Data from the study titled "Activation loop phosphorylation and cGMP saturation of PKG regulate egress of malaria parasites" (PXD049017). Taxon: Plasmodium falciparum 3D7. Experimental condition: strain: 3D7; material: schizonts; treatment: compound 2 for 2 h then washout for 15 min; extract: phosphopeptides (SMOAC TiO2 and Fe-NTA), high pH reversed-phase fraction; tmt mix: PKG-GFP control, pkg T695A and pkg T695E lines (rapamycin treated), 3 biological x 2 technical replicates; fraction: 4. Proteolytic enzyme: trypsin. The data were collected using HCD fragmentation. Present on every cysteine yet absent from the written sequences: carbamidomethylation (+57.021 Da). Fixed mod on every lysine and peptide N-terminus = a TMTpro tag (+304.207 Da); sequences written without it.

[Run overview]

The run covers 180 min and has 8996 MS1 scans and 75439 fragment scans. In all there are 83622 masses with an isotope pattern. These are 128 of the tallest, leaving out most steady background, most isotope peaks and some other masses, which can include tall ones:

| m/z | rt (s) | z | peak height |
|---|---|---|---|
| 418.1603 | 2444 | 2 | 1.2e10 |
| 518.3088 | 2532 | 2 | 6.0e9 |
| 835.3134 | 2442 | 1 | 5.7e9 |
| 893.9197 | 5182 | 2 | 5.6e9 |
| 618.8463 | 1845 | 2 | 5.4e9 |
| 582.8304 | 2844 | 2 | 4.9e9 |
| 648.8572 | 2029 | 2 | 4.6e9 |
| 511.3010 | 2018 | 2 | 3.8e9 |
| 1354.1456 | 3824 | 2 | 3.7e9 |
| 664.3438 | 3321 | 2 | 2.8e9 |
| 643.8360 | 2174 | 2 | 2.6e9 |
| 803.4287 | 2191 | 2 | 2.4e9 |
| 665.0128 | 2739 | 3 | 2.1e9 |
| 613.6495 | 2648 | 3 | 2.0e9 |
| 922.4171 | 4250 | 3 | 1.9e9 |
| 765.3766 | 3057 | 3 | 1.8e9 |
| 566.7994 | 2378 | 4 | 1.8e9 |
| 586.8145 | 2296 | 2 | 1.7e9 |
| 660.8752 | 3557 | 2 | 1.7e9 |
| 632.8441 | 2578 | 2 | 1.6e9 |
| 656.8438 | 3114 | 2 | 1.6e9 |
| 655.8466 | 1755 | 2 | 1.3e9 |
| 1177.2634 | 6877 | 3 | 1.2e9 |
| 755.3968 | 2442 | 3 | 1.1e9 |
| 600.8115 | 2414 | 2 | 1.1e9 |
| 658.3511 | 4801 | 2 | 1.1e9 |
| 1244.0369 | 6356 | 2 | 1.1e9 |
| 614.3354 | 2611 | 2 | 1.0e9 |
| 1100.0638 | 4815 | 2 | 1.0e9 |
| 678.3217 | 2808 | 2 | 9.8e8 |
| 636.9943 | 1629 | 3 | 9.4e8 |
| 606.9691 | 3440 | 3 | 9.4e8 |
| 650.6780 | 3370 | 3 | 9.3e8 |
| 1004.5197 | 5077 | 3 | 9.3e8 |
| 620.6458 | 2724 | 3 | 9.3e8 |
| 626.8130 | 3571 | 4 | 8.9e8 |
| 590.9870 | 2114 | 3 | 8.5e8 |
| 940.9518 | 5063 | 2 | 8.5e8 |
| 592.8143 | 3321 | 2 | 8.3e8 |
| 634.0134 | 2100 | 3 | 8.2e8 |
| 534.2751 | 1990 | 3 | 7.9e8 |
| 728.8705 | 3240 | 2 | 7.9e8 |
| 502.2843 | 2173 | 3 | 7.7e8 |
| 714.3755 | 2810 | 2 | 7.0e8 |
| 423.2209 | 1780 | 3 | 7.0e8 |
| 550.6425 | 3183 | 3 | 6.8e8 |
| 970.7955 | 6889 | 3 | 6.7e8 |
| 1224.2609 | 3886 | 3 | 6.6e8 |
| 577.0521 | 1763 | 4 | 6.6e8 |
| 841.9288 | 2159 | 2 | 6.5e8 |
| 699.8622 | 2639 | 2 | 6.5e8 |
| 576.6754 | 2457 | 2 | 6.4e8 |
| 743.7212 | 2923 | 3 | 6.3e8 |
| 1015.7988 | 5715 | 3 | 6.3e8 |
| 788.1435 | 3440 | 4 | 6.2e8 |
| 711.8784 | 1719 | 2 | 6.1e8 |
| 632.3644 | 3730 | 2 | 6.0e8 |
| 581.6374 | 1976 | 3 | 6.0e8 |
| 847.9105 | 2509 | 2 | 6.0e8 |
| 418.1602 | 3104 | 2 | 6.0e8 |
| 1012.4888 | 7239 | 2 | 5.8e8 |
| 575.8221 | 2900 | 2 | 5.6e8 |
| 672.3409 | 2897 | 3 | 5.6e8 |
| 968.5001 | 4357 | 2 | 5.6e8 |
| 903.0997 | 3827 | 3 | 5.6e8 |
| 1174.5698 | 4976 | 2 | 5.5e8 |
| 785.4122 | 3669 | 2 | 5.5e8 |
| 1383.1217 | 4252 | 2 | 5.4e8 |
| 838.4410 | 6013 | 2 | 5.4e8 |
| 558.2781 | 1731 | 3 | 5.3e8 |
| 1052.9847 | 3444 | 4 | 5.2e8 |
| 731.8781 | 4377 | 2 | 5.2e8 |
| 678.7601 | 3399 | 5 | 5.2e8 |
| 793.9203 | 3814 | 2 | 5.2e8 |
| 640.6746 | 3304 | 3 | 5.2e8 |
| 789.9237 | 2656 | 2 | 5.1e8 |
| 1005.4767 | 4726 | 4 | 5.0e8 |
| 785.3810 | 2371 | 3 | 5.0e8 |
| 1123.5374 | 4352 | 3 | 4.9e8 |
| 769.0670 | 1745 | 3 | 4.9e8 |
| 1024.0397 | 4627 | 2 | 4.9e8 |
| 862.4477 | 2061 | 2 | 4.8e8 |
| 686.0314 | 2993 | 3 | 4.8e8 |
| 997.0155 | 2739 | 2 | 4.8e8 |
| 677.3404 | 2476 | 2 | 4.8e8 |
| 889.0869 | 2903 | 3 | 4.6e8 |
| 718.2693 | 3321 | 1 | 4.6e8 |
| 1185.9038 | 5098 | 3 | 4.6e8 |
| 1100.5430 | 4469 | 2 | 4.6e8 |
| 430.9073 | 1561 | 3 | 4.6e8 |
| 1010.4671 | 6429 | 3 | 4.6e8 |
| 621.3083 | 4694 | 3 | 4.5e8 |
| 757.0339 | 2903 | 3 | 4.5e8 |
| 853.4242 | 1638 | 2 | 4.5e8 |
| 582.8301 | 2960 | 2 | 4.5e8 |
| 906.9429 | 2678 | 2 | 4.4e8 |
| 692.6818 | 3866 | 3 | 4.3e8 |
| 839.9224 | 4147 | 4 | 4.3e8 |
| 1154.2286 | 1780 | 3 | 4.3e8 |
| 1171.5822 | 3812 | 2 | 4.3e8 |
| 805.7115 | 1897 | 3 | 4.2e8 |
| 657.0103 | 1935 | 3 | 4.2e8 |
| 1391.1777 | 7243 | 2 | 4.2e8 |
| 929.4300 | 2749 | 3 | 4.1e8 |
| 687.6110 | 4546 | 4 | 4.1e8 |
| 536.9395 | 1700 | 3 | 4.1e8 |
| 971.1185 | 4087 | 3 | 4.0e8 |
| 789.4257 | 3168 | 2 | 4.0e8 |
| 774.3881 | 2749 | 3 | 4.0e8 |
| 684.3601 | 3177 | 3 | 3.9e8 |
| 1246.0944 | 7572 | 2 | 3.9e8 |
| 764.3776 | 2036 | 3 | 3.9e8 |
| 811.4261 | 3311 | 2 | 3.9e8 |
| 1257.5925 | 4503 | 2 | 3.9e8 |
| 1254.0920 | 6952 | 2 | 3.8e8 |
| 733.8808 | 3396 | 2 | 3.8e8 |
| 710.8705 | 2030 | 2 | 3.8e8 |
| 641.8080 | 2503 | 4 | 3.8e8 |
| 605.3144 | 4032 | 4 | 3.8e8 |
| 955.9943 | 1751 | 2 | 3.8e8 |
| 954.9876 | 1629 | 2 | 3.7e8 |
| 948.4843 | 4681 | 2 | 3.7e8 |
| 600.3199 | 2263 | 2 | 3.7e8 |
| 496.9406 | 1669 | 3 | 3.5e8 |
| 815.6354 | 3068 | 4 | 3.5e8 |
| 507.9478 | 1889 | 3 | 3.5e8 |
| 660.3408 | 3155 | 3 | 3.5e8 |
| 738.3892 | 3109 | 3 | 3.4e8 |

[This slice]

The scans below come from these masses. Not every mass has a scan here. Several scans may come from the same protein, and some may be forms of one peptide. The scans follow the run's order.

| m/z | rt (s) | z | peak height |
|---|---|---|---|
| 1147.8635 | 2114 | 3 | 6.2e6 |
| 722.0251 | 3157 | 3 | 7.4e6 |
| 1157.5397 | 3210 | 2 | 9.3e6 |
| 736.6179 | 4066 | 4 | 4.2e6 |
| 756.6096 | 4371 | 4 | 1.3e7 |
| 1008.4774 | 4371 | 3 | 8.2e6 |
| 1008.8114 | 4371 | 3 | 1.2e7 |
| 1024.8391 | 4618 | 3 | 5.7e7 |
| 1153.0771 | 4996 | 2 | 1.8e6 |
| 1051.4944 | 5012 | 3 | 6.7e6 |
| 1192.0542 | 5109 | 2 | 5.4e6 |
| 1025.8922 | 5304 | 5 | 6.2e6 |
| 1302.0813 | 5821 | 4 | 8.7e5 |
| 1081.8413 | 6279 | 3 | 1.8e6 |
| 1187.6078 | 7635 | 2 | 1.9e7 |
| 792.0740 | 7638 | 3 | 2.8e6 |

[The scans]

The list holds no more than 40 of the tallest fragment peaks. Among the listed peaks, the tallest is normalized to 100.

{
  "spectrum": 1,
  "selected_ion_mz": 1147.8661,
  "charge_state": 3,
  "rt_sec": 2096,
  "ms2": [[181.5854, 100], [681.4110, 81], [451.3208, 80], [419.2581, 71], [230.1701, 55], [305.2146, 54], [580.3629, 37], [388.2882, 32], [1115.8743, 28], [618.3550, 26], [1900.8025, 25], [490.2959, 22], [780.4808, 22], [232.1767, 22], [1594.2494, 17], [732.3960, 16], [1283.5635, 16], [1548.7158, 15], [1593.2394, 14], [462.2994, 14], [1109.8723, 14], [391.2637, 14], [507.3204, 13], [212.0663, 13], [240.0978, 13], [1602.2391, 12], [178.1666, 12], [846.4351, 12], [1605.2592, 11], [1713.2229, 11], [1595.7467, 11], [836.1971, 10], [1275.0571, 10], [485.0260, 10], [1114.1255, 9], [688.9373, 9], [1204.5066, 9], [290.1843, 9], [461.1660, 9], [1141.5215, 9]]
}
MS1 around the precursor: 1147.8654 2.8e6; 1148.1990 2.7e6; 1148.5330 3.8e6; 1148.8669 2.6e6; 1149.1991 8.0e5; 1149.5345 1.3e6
Call: NAQNNT[Phospho]TNNRVCSSNCGEQQVTEK (prob. 25%); alternatively NAQNNTTNNRVCSS[Phospho]NCGEQQVTEK (prob. 20%); alternatively NAQNNTTNNRVCS[Phospho]SNCGEQQVTEK (prob. 20%); alternatively NAQNNTT[Phospho]NNRVCSSNCGEQQVTEK (prob. 20%)
Positional isomers that this scan does not fully resolve.
From: Ubiquitin specific protease, putative (PF3D7_0904600, Q8I3A3)
Peaks accounted for (best match):
305.2146 intact tag
391.2637 a1
419.2581 b1
451.3208 y1
462.2994 a2
490.2959 b2
580.3629 y2
618.3550 b3
681.4110 y3
732.3960 b4
780.4808 y4
846.4351 b5

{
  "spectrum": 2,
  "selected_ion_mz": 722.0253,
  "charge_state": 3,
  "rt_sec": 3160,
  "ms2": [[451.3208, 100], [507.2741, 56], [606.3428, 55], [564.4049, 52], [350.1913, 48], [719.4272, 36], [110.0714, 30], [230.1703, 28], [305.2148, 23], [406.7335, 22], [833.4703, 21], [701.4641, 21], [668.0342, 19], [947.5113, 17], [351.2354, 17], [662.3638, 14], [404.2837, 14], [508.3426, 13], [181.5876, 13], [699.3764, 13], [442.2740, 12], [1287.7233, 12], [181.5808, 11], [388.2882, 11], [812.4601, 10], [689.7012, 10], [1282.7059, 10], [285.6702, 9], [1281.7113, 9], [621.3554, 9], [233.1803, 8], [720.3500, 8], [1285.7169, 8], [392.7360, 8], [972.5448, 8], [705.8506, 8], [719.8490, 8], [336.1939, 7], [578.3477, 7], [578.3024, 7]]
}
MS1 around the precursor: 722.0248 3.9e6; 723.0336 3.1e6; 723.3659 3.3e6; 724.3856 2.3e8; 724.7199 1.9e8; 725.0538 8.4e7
Call: SDVINNM[Oxidation]SS[Phospho]DHIK (prob. 55%); alternatively SDVINNM[Oxidation]S[Phospho]SDHIK (prob. 40%)
Positional isomers that this scan does not fully resolve.
From: Uncharacterized protein (PF3D7_0410900, Q9U0H9)
Peaks accounted for (best match):
110.0714 imm(H)
305.2148 intact tag
351.2354 y3++
451.3208 y1
507.2741 b2
564.4049 y2
578.3477 a3
606.3428 b3
701.4641 y3
719.4272 b4
833.4703 b5
947.5113 b6
972.5448 y6-H3PO4

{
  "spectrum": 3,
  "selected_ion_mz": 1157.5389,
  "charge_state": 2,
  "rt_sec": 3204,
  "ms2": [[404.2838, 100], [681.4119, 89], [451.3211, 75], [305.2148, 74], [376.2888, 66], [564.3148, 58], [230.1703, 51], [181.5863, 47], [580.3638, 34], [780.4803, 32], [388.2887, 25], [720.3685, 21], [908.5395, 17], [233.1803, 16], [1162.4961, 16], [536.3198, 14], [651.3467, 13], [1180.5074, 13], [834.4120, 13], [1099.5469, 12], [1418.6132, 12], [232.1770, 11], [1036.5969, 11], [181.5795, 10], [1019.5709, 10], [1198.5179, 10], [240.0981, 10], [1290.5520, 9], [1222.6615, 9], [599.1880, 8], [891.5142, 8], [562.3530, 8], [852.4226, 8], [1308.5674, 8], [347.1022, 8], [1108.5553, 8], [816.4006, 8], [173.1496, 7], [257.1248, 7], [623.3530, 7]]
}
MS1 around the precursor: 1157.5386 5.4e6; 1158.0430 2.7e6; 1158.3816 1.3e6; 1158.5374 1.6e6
Call: VCSS[Phospho]NCGEQQVTEK (prob. 98%)
From: Ubiquitin specific protease, putative (PF3D7_0904600, Q8I3A3)
Peaks accounted for:
257.1248 int. QQ
305.2148 intact tag
347.1022 int. CGE
376.2888 a1
404.2838 b1
451.3211 y1
536.3198 a2
562.3530 y2-H2O
564.3148 b2
580.3638 y2
623.3530 a3
651.3467 b3
681.4119 y3
720.3685 b4-H3PO4
780.4803 y4
834.4120 b5-H3PO4
891.5142 y5-NH3
908.5395 y5
1019.5709 y6-NH3
1036.5969 y6
1108.5553 precursor-H3PO4++
1180.5074 b8-H3PO4
1222.6615 y8
1308.5674 b9-H3PO4

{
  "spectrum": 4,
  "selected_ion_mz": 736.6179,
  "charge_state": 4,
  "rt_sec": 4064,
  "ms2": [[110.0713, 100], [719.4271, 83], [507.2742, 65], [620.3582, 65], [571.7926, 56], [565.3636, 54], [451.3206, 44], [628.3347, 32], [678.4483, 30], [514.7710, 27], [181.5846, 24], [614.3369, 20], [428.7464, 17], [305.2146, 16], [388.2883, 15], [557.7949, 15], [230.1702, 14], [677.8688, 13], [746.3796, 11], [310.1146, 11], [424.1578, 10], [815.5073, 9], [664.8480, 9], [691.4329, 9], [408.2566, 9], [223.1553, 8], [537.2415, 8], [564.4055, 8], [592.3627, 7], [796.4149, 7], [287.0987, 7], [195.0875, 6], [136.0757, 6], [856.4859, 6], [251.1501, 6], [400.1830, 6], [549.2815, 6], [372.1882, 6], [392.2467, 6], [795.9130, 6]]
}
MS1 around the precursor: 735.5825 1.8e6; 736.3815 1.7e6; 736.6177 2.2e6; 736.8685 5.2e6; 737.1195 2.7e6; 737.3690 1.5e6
Call: SDIVHGDNIVYSNNS[Phospho]EHLNK (prob. 50%); alternatively SDIVHGDNIVYS[Phospho]NNSEHLNK (prob. 45%)
Positional isomers that this scan does not fully resolve.
From: Uncharacterized protein (PF3D7_0410900, Q9U0H9)
Peaks accounted for (best match):
110.0713 imm(H)
136.0757 imm(Y)
195.0875 int. HG
223.1553 int. HL-CO
251.1501 int. HL
287.0987 int. GDN
305.2146 intact tag
310.1146 int. HGD
392.2467 b1
400.1830 int. GDNI
408.2566 y4++
424.1578 int. HGDN
428.7464 b5++
451.3206 y1
507.2742 b2
514.7710 b7++
565.3636 y2
571.7926 b8++
592.3627 a3
620.3582 b3
628.3347 b9++
664.8480 y9-H3PO4++
677.8688 b10++
678.4483 y3
691.4329 a4
719.4271 b4
746.3796 y10-H3PO4++
795.9130 y11-H3PO4++
796.4149 y11-H3PO4++ isotope
815.5073 y4
856.4859 b5

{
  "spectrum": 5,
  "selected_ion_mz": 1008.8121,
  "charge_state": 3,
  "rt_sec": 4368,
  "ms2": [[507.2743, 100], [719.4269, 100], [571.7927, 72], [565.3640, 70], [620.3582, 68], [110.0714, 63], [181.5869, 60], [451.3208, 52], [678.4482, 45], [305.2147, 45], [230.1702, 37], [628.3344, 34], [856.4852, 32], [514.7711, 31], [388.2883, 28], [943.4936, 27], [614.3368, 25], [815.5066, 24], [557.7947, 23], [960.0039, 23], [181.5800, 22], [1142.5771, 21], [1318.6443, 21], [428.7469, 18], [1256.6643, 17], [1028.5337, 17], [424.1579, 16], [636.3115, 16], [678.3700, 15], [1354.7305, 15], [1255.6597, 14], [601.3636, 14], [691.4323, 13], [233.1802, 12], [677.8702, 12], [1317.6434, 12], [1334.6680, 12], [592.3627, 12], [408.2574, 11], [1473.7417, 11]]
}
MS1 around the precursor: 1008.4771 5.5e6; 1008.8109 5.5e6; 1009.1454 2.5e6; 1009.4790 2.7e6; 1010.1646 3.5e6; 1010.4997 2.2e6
Call: SDIVHGDNIVYS[Phospho]NNS[Phospho]EHLNK isolated at M+1 (prob. 60%); alternatively SDIVHGDNIVY[Phospho]SNNS[Phospho]EHLNK isolated at M+1 (prob. 20%); alternatively SDIVHGDNIVY[Phospho]S[Phospho]NNSEHLNK isolated at M+1 (prob. 20%)
Positional isomers that this scan does not fully resolve.
From: Uncharacterized protein (PF3D7_0410900, Q9U0H9)
Peaks accounted for (best match):
110.0714 imm(H)
305.2147 intact tag
408.2574 y4++
424.1579 int. HGDN
428.7469 b5++
451.3208 y1
507.2743 b2
514.7711 b7++
565.3640 y2
571.7927 b8++
592.3627 a3
620.3582 b3
628.3344 b9++
677.8702 b10++
678.3700 b10++ isotope
678.4482 y3
691.4323 a4
719.4269 b4
815.5066 y4
856.4852 b5
1028.5337 b7
1142.5771 b8
1255.6597 b9
1256.6643 b9 isotope
1354.7305 b10

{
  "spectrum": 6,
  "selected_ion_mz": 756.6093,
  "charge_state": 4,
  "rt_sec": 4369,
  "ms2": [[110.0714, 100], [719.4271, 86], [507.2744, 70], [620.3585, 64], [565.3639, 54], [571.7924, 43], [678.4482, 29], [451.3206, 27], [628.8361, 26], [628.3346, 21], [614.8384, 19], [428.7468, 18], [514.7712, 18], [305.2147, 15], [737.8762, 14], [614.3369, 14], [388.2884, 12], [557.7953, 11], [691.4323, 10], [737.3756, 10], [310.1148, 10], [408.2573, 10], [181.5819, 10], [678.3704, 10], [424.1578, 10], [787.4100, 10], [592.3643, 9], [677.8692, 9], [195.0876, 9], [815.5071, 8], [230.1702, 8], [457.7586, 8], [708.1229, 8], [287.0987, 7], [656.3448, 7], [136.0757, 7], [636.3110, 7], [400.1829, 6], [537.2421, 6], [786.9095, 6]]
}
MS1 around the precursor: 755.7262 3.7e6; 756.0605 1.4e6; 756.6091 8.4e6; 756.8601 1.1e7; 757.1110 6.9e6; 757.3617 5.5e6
Call: SDIVHGDNIVYS[Phospho]NNS[Phospho]EHLNK (prob. 55%); alternatively SDIVHGDNIVY[Phospho]SNNS[Phospho]EHLNK (prob. 20%); alternatively SDIVHGDNIVY[Phospho]S[Phospho]NNSEHLNK (prob. 20%)
Positional isomers that this scan does not fully resolve.
From: Uncharacterized protein (PF3D7_0410900, Q9U0H9)
Peaks accounted for (best match):
110.0714 imm(H)
136.0757 imm(Y)
195.0876 int. HG
287.0987 int. GDN
305.2147 intact tag
310.1148 int. HGD
400.1829 int. GDNI
408.2573 y4++
424.1578 int. HGDN
428.7468 b5++
451.3206 y1
507.2744 b2
514.7712 b7++
565.3639 y2
571.7924 b8++
592.3643 a3
620.3585 b3
628.3346 b9++
628.8361 b9++ isotope
677.8692 b10++
678.3704 b10++ isotope
678.4482 y3
691.4323 a4
719.4271 b4
815.5071 y4

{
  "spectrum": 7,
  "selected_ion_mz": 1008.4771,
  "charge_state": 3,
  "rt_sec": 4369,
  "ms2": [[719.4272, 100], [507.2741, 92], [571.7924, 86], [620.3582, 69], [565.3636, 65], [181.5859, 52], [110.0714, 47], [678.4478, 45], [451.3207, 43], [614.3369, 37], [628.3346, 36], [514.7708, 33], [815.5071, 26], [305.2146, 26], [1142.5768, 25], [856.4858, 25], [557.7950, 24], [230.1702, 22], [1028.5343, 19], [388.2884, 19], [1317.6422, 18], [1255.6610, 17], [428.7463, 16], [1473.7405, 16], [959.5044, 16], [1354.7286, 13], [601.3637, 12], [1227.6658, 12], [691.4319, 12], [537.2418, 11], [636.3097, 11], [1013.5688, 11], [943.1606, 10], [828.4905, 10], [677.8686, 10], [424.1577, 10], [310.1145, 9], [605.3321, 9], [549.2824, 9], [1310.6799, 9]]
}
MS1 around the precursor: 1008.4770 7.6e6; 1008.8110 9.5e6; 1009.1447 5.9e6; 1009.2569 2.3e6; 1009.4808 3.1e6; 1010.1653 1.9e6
Call: SDIVHGDNIVYS[Phospho]NNS[Phospho]EHLNK (prob. 75%); alternatively SDIVHGDNIVY[Phospho]SNNS[Phospho]EHLNK (prob. 20%)
Positional isomers that this scan does not fully resolve.
From: Uncharacterized protein (PF3D7_0410900, Q9U0H9)
Peaks accounted for (best match):
110.0714 imm(H)
305.2146 intact tag
310.1145 int. HGD
424.1577 int. HGDN
428.7463 b5++
451.3207 y1
507.2741 b2
514.7708 b7++
565.3636 y2
571.7924 b8++
620.3582 b3
628.3346 b9++
677.8686 b10++
678.4478 y3
691.4319 a4
719.4272 b4
815.5071 y4
828.4905 a5
856.4858 b5
1013.5688 y6-H3PO4
1028.5343 b7
1142.5768 b8
1227.6658 a9
1255.6610 b9
1354.7286 b10

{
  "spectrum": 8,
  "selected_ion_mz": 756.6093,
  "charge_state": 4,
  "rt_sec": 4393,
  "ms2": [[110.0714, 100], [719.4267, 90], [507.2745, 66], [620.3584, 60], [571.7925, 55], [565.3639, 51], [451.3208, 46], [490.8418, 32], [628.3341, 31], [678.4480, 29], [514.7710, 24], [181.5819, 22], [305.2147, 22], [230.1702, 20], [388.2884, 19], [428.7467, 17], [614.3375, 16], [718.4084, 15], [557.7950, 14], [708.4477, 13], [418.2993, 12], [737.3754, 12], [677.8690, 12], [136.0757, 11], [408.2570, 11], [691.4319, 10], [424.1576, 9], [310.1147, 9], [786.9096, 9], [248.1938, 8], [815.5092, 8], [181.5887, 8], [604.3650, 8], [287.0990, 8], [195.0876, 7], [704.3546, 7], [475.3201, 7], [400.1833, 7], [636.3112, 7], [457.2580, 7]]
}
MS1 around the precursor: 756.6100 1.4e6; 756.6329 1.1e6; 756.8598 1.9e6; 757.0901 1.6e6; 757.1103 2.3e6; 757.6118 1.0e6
Call: SDIVHGDNIVYS[Phospho]NNS[Phospho]EHLNK (prob. 55%); alternatively SDIVHGDNIVY[Phospho]SNNS[Phospho]EHLNK (prob. 20%); alternatively SDIVHGDNIVY[Phospho]S[Phospho]NNSEHLNK (prob. 20%)
Positional isomers that this scan does not fully resolve.
From: Uncharacterized protein (PF3D7_0410900, Q9U0H9)
Peaks accounted for (best match):
110.0714 imm(H)
136.0757 imm(Y)
195.0876 int. HG
287.0990 int. GDN
305.2147 intact tag
310.1147 int. HGD
400.1833 int. GDNI
408.2570 y4++
424.1576 int. HGDN
428.7467 b5++
451.3208 y1
457.2580 b6++
507.2745 b2
514.7710 b7++
565.3639 y2
571.7925 b8++
620.3584 b3
628.3341 b9++
677.8690 b10++
678.4480 y3
691.4319 a4
719.4267 b4
815.5092 y4

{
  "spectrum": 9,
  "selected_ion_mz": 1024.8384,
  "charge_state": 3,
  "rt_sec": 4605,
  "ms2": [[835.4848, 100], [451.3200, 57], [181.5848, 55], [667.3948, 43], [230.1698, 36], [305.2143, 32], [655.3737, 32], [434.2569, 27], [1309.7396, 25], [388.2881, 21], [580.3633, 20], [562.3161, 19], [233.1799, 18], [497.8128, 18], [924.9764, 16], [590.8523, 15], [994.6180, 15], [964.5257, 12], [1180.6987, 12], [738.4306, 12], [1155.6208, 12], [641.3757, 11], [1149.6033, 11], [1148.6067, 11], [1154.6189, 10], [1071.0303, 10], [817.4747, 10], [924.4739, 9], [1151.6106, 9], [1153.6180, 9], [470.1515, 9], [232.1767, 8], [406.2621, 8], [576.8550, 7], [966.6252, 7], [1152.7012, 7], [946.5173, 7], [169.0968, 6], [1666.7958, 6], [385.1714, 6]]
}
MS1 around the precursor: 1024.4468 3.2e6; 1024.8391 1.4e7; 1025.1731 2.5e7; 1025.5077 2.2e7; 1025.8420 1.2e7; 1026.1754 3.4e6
Call: EQKWEPS[Phospho]EENYEPASEK (prob. 95%)
From: Uncharacterized protein (PF3D7_0410900, Q9U0H9)
Peaks accounted for:
169.0968 int. PA
305.2143 intact tag
385.1714 int. EPAS
406.2621 a1
434.2569 b1
451.3200 y1
497.8128 b3++
562.3161 b2
580.3633 y2
590.8523 b4++
655.3737 b5++
667.3948 y3
738.4306 y4
817.4747 y5-H2O
835.4848 y5
924.4739 b10-H3PO4++
924.9764 b10-H3PO4++ isotope
946.5173 y6-H2O
964.5257 y6
966.6252 a3
994.6180 b3
1152.7012 a4
1180.6987 b4
1309.7396 b5

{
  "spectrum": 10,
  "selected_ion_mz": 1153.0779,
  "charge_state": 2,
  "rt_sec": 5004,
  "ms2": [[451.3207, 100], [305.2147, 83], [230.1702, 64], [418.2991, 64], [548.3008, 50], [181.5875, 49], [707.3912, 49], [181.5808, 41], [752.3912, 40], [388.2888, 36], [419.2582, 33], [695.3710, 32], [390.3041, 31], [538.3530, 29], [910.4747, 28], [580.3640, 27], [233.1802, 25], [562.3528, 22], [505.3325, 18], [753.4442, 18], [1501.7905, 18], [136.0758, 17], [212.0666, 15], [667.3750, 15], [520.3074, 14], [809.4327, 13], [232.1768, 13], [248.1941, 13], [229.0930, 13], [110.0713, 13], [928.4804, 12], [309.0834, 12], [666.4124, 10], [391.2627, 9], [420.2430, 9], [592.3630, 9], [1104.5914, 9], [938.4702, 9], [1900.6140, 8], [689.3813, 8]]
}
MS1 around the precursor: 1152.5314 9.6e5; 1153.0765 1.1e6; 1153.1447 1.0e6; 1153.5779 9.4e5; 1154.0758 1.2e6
Call: ISSN[Deamidated]GY[Phospho]LTTTESQSK (prob. 85%); alternatively something unlisted (prob. 15%)
From: Ubiquitin specific protease, putative (PF3D7_0904600, Q8I3A3)
Peaks accounted for:
136.0758 imm(Y)
305.2147 intact tag
390.3041 a1
418.2991 b1
451.3207 y1
505.3325 b2
538.3530 y2
592.3630 b3
666.4124 y3
689.3813 b4-H2O
707.3912 b4
753.4442 y4

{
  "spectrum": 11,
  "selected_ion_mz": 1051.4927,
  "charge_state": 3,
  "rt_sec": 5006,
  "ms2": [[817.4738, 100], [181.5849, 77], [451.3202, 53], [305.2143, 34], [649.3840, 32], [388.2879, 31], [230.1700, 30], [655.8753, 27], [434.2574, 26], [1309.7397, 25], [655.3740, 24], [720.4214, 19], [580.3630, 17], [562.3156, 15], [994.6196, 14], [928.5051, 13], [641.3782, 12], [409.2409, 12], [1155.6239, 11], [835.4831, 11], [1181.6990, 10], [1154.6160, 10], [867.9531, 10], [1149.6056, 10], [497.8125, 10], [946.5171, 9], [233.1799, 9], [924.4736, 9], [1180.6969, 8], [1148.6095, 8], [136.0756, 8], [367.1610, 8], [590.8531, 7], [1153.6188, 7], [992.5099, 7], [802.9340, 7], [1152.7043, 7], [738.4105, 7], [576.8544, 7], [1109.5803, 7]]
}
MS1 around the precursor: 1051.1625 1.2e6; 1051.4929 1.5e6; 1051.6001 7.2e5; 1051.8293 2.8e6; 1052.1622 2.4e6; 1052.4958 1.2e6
Relative to scan 9, the neutral mass is about 79.96 Da heavier. Shared peaks include scan 9's b3, b3++, b4, b4++, b5, b5++, y1 and y2.
Call: EQKWEPS[Phospho]EENYEPAS[Phospho]EK (prob. 99%)
From: Uncharacterized protein (PF3D7_0410900, Q9U0H9)
Peaks accounted for:
136.0756 imm(Y)
305.2143 intact tag
409.2409 y5-H3PO4++
434.2574 b1
451.3202 y1
497.8125 b3++
562.3156 b2
580.3630 y2
590.8531 b4++
649.3840 y3-H3PO4
655.3740 b5++
655.8753 b5++ isotope
720.4214 y4-H3PO4
738.4105 b7-H3PO4++
802.9340 b8-H3PO4++
817.4738 y5-H3PO4
924.4736 b10-H3PO4++
946.5171 y6-H3PO4
994.6196 b3
1109.5803 y7-H3PO4
1152.7043 a4
1180.6969 b4
1181.6990 b4 isotope
1309.7397 b5

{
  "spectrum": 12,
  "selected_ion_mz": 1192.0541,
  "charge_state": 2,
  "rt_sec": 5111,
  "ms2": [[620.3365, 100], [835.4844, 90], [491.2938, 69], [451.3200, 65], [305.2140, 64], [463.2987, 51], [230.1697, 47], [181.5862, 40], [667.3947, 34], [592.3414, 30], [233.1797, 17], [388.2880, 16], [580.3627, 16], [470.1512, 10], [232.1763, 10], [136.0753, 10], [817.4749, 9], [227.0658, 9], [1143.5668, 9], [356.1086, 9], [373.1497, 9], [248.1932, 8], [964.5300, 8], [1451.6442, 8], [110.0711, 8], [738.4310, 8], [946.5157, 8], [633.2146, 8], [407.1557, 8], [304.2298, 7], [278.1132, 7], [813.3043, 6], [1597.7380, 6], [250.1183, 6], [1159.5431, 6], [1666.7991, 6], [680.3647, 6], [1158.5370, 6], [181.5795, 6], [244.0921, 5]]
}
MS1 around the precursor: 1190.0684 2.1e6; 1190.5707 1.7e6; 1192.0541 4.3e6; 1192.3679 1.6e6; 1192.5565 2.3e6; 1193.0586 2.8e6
Against scan 9, the neutral mass is about 689.40 Da lighter. Shared peaks include scan 9's y1, y2, y3, y4, y5 and y6. Shifted by that mass: scan 9's b4 to 491.2938 (b1 here), b5 to 620.3365 (b2 here).
Call: WEPS[Phospho]EENYEPASEK (prob. 98%)
From: Uncharacterized protein (PF3D7_0410900, Q9U0H9)
Peaks accounted for:
136.0753 imm(Y)
244.0921 int. EN
250.1183 int. NY-CO
278.1132 int. NY
305.2140 intact tag
407.1557 int. ENY
451.3200 y1
463.2987 a1
491.2938 b1
580.3627 y2
592.3414 a2
620.3365 b2
667.3947 y3
738.4310 y4
817.4749 y5-H2O
835.4844 y5
946.5157 y6-H2O
964.5300 y6
1158.5370 b7-H3PO4
1159.5431 b7-H3PO4 isotope

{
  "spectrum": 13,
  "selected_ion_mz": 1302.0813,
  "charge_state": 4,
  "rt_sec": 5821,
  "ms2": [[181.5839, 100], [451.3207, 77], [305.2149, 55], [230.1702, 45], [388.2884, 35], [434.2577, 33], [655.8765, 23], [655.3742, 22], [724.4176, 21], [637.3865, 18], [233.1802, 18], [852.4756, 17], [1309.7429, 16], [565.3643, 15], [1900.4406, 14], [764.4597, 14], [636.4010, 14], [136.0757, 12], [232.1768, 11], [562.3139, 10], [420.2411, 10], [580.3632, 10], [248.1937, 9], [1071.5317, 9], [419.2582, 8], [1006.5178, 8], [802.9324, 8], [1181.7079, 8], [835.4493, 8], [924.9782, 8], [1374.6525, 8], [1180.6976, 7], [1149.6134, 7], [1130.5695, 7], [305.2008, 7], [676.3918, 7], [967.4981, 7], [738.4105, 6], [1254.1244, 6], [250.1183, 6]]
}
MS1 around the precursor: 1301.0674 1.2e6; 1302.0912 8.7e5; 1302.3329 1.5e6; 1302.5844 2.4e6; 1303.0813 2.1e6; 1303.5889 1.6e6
Call: EQKWEPS[Phospho]EENY[Phospho]EPAS[Phospho]EKCETLDENYDQSGEK (prob. 35%); alternatively EQKWEPS[Phospho]EENYEPAS[Phospho]EKCET[Phospho]LDENYDQSGEK (prob. 35%); alternatively EQKWEPS[Phospho]EENY[Phospho]EPASEKCET[Phospho]LDENYDQSGEK (prob. 15%); alternatively something unlisted (prob. 15%)
Positional isomers that this scan does not fully resolve.
From: Uncharacterized protein (PF3D7_0410900, Q9U0H9)
Peaks accounted for (best match):
136.0757 imm(Y)
305.2149 intact tag
434.2577 b1
451.3207 y1
562.3139 b2
580.3632 y2
637.3865 y3
655.3742 b5++
655.8765 b5++ isotope
724.4176 y4
738.4105 b7-H3PO4++
802.9324 b8-H3PO4++
835.4493 y5-NH3
852.4756 y5
967.4981 y6
1130.5695 y7
1180.6976 b4
1181.7079 b4 isotope
1309.7429 b5

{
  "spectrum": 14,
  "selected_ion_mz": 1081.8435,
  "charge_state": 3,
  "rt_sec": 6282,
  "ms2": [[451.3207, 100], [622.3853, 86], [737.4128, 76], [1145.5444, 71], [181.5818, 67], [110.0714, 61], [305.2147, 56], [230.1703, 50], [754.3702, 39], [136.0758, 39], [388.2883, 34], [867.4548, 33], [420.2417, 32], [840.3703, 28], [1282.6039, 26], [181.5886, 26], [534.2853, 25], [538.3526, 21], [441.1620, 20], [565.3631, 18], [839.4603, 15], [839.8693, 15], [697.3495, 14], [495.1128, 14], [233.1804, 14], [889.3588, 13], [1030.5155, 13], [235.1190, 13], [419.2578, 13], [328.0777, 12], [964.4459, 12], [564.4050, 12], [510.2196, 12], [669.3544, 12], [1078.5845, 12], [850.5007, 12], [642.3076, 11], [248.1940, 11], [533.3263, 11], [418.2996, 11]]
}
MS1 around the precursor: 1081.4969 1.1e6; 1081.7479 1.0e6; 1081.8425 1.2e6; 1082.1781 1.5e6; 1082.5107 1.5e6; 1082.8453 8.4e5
Call: DNYGLYDHPSDDLY[Phospho]LNNIN[Deamidated]GNK (prob. 90%)
From: Uncharacterized protein (PF3D7_0410900, Q9U0H9)
Peaks accounted for:
110.0714 imm(H)
136.0758 imm(Y)
235.1190 int. HP
305.2147 intact tag
420.2417 b1
451.3207 y1
534.2853 b2
565.3631 y2
622.3853 y3
669.3544 a3
697.3495 b3
737.4128 y4
754.3702 b4
839.4603 a5
839.8693 b12-H2O++
840.3703 b12-NH3++
850.5007 y5
867.4548 b5
1030.5155 b6
1078.5845 y7
1145.5444 b7
1282.6039 b8

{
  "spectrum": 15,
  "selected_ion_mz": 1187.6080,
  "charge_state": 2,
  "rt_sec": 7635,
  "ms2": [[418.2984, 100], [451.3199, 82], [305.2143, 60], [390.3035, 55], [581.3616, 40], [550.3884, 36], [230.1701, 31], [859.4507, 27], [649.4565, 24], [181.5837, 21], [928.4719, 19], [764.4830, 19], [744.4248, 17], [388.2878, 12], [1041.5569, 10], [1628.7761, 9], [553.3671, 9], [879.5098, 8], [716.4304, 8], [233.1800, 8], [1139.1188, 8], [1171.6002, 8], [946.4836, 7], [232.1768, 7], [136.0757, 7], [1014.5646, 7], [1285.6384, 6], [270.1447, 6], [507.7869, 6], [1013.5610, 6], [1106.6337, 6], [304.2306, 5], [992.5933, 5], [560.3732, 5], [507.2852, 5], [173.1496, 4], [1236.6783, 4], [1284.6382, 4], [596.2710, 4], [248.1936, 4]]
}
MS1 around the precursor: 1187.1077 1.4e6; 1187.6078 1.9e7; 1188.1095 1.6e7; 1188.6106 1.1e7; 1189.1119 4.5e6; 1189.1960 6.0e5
Call: IYYDS[Phospho]IENLDDVVK (prob. 99%)
From: Ubiquitin specific protease, putative (PF3D7_0904600, Q8I3A3)
Peaks accounted for:
136.0757 imm(Y)
305.2143 intact tag
390.3035 a1
418.2984 b1
451.3199 y1
550.3884 y2
553.3671 a2
581.3616 b2
649.4565 y3
716.4304 a3
744.4248 b3
764.4830 y4
859.4507 b4
879.5098 y5
928.4719 b5-H3PO4
992.5933 y6
1041.5569 b6-H3PO4
1106.6337 y7
1284.6382 b8-H3PO4
1285.6384 b8-H3PO4 isotope

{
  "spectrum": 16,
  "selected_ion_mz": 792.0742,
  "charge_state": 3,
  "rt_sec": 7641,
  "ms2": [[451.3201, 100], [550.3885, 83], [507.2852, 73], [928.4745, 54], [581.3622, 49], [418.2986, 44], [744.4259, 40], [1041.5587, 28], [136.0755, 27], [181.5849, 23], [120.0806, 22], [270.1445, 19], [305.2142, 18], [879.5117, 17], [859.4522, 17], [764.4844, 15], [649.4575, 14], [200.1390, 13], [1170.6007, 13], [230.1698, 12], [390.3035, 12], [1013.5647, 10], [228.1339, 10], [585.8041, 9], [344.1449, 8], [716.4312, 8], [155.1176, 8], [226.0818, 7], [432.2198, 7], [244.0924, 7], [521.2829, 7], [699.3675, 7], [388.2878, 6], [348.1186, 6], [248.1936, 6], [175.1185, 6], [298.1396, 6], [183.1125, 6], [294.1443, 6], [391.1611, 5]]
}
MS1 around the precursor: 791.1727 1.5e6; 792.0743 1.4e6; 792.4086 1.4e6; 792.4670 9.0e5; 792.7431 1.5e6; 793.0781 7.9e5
Same neutral mass as scan 15, in a different charge state and at about the same time. The peaks in common include scan 15's b2, b3, b4, y1, y2, y3, y4 and y5.
Call: IYYDS[Phospho]IENLDDVVK (prob. 99%)
From: Ubiquitin specific protease, putative (PF3D7_0904600, Q8I3A3)
Peaks accounted for:
136.0755 imm(Y)
200.1390 int. NL-CO
226.0818 int. EN-H2O
228.1339 int. NL
244.0924 int. EN
305.2142 intact tag
344.1449 int. LDD
390.3035 a1
418.2986 b1
451.3201 y1
550.3885 y2
581.3622 b2
649.4575 y3
716.4312 a3
744.4259 b3
764.4844 y4
859.4522 b4
879.5117 y5
928.4745 b5-H3PO4
1041.5587 b6-H3PO4
1170.6007 b7-H3PO4

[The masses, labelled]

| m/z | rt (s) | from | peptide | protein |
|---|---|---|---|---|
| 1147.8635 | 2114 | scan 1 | NAQNNT[Phospho]TNNRVCSSNCGEQQVTEK (site uncertain) | Ubiquitin specific protease, putative (Q8I3A3) |
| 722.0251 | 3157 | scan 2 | SDVINNM[Oxidation]SS[Phospho]DHIK (site uncertain) | Uncharacterized protein (Q9U0H9) |
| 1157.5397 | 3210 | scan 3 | VCSS[Phospho]NCGEQQVTEK | Ubiquitin specific protease, putative (Q8I3A3) |
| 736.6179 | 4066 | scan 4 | SDIVHGDNIVYSNNS[Phospho]EHLNK (site uncertain) | Uncharacterized protein (Q9U0H9) |
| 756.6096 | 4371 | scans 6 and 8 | SDIVHGDNIVYS[Phospho]NNS[Phospho]EHLNK (site uncertain) | Uncharacterized protein (Q9U0H9) |
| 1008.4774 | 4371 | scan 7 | SDIVHGDNIVYS[Phospho]NNS[Phospho]EHLNK (site uncertain) | Uncharacterized protein (Q9U0H9) |
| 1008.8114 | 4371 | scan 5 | SDIVHGDNIVYS[Phospho]NNS[Phospho]EHLNK isolated at M+1 (site uncertain) | Uncharacterized protein (Q9U0H9) |
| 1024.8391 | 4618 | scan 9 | EQKWEPS[Phospho]EENYEPASEK | Uncharacterized protein (Q9U0H9) |
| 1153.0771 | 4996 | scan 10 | ISSN[Deamidated]GY[Phospho]LTTTESQSK | Ubiquitin specific protease, putative (Q8I3A3) |
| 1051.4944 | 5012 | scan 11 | EQKWEPS[Phospho]EENYEPAS[Phospho]EK | Uncharacterized protein (Q9U0H9) |
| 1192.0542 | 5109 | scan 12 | WEPS[Phospho]EENYEPASEK | Uncharacterized protein (Q9U0H9) |
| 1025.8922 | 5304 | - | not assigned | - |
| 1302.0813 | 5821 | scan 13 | EQKWEPS[Phospho]EENY[Phospho]EPAS[Phospho]EKCETLDENYDQSGEK (site uncertain) | Uncharacterized protein (Q9U0H9) |
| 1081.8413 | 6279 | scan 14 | DNYGLYDHPSDDLY[Phospho]LNNIN[Deamidated]GNK | Uncharacterized protein (Q9U0H9) |
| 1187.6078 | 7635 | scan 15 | IYYDS[Phospho]IENLDDVVK | Ubiquitin specific protease, putative (Q8I3A3) |
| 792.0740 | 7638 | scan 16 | IYYDS[Phospho]IENLDDVVK | Ubiquitin specific protease, putative (Q8I3A3) |

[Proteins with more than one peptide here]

- Scans 1, 3, 10, 15 and 16: 4 peptides of Ubiquitin specific protease, putative (PF3D7_0904600, Q8I3A3). These scans cover residues 1065-1079, 1119-1132 and 1139-1162 of its 1770 residues.
- Scans 2, 4, 5, 6, 7, 8, 9, 11, 12, 13 and 14: 6 peptides of Uncharacterized protein (PF3D7_0410900, Q9U0H9). These scans cover residues 42-72, 620-632, 663-682 and 828-849 of its 977 residues.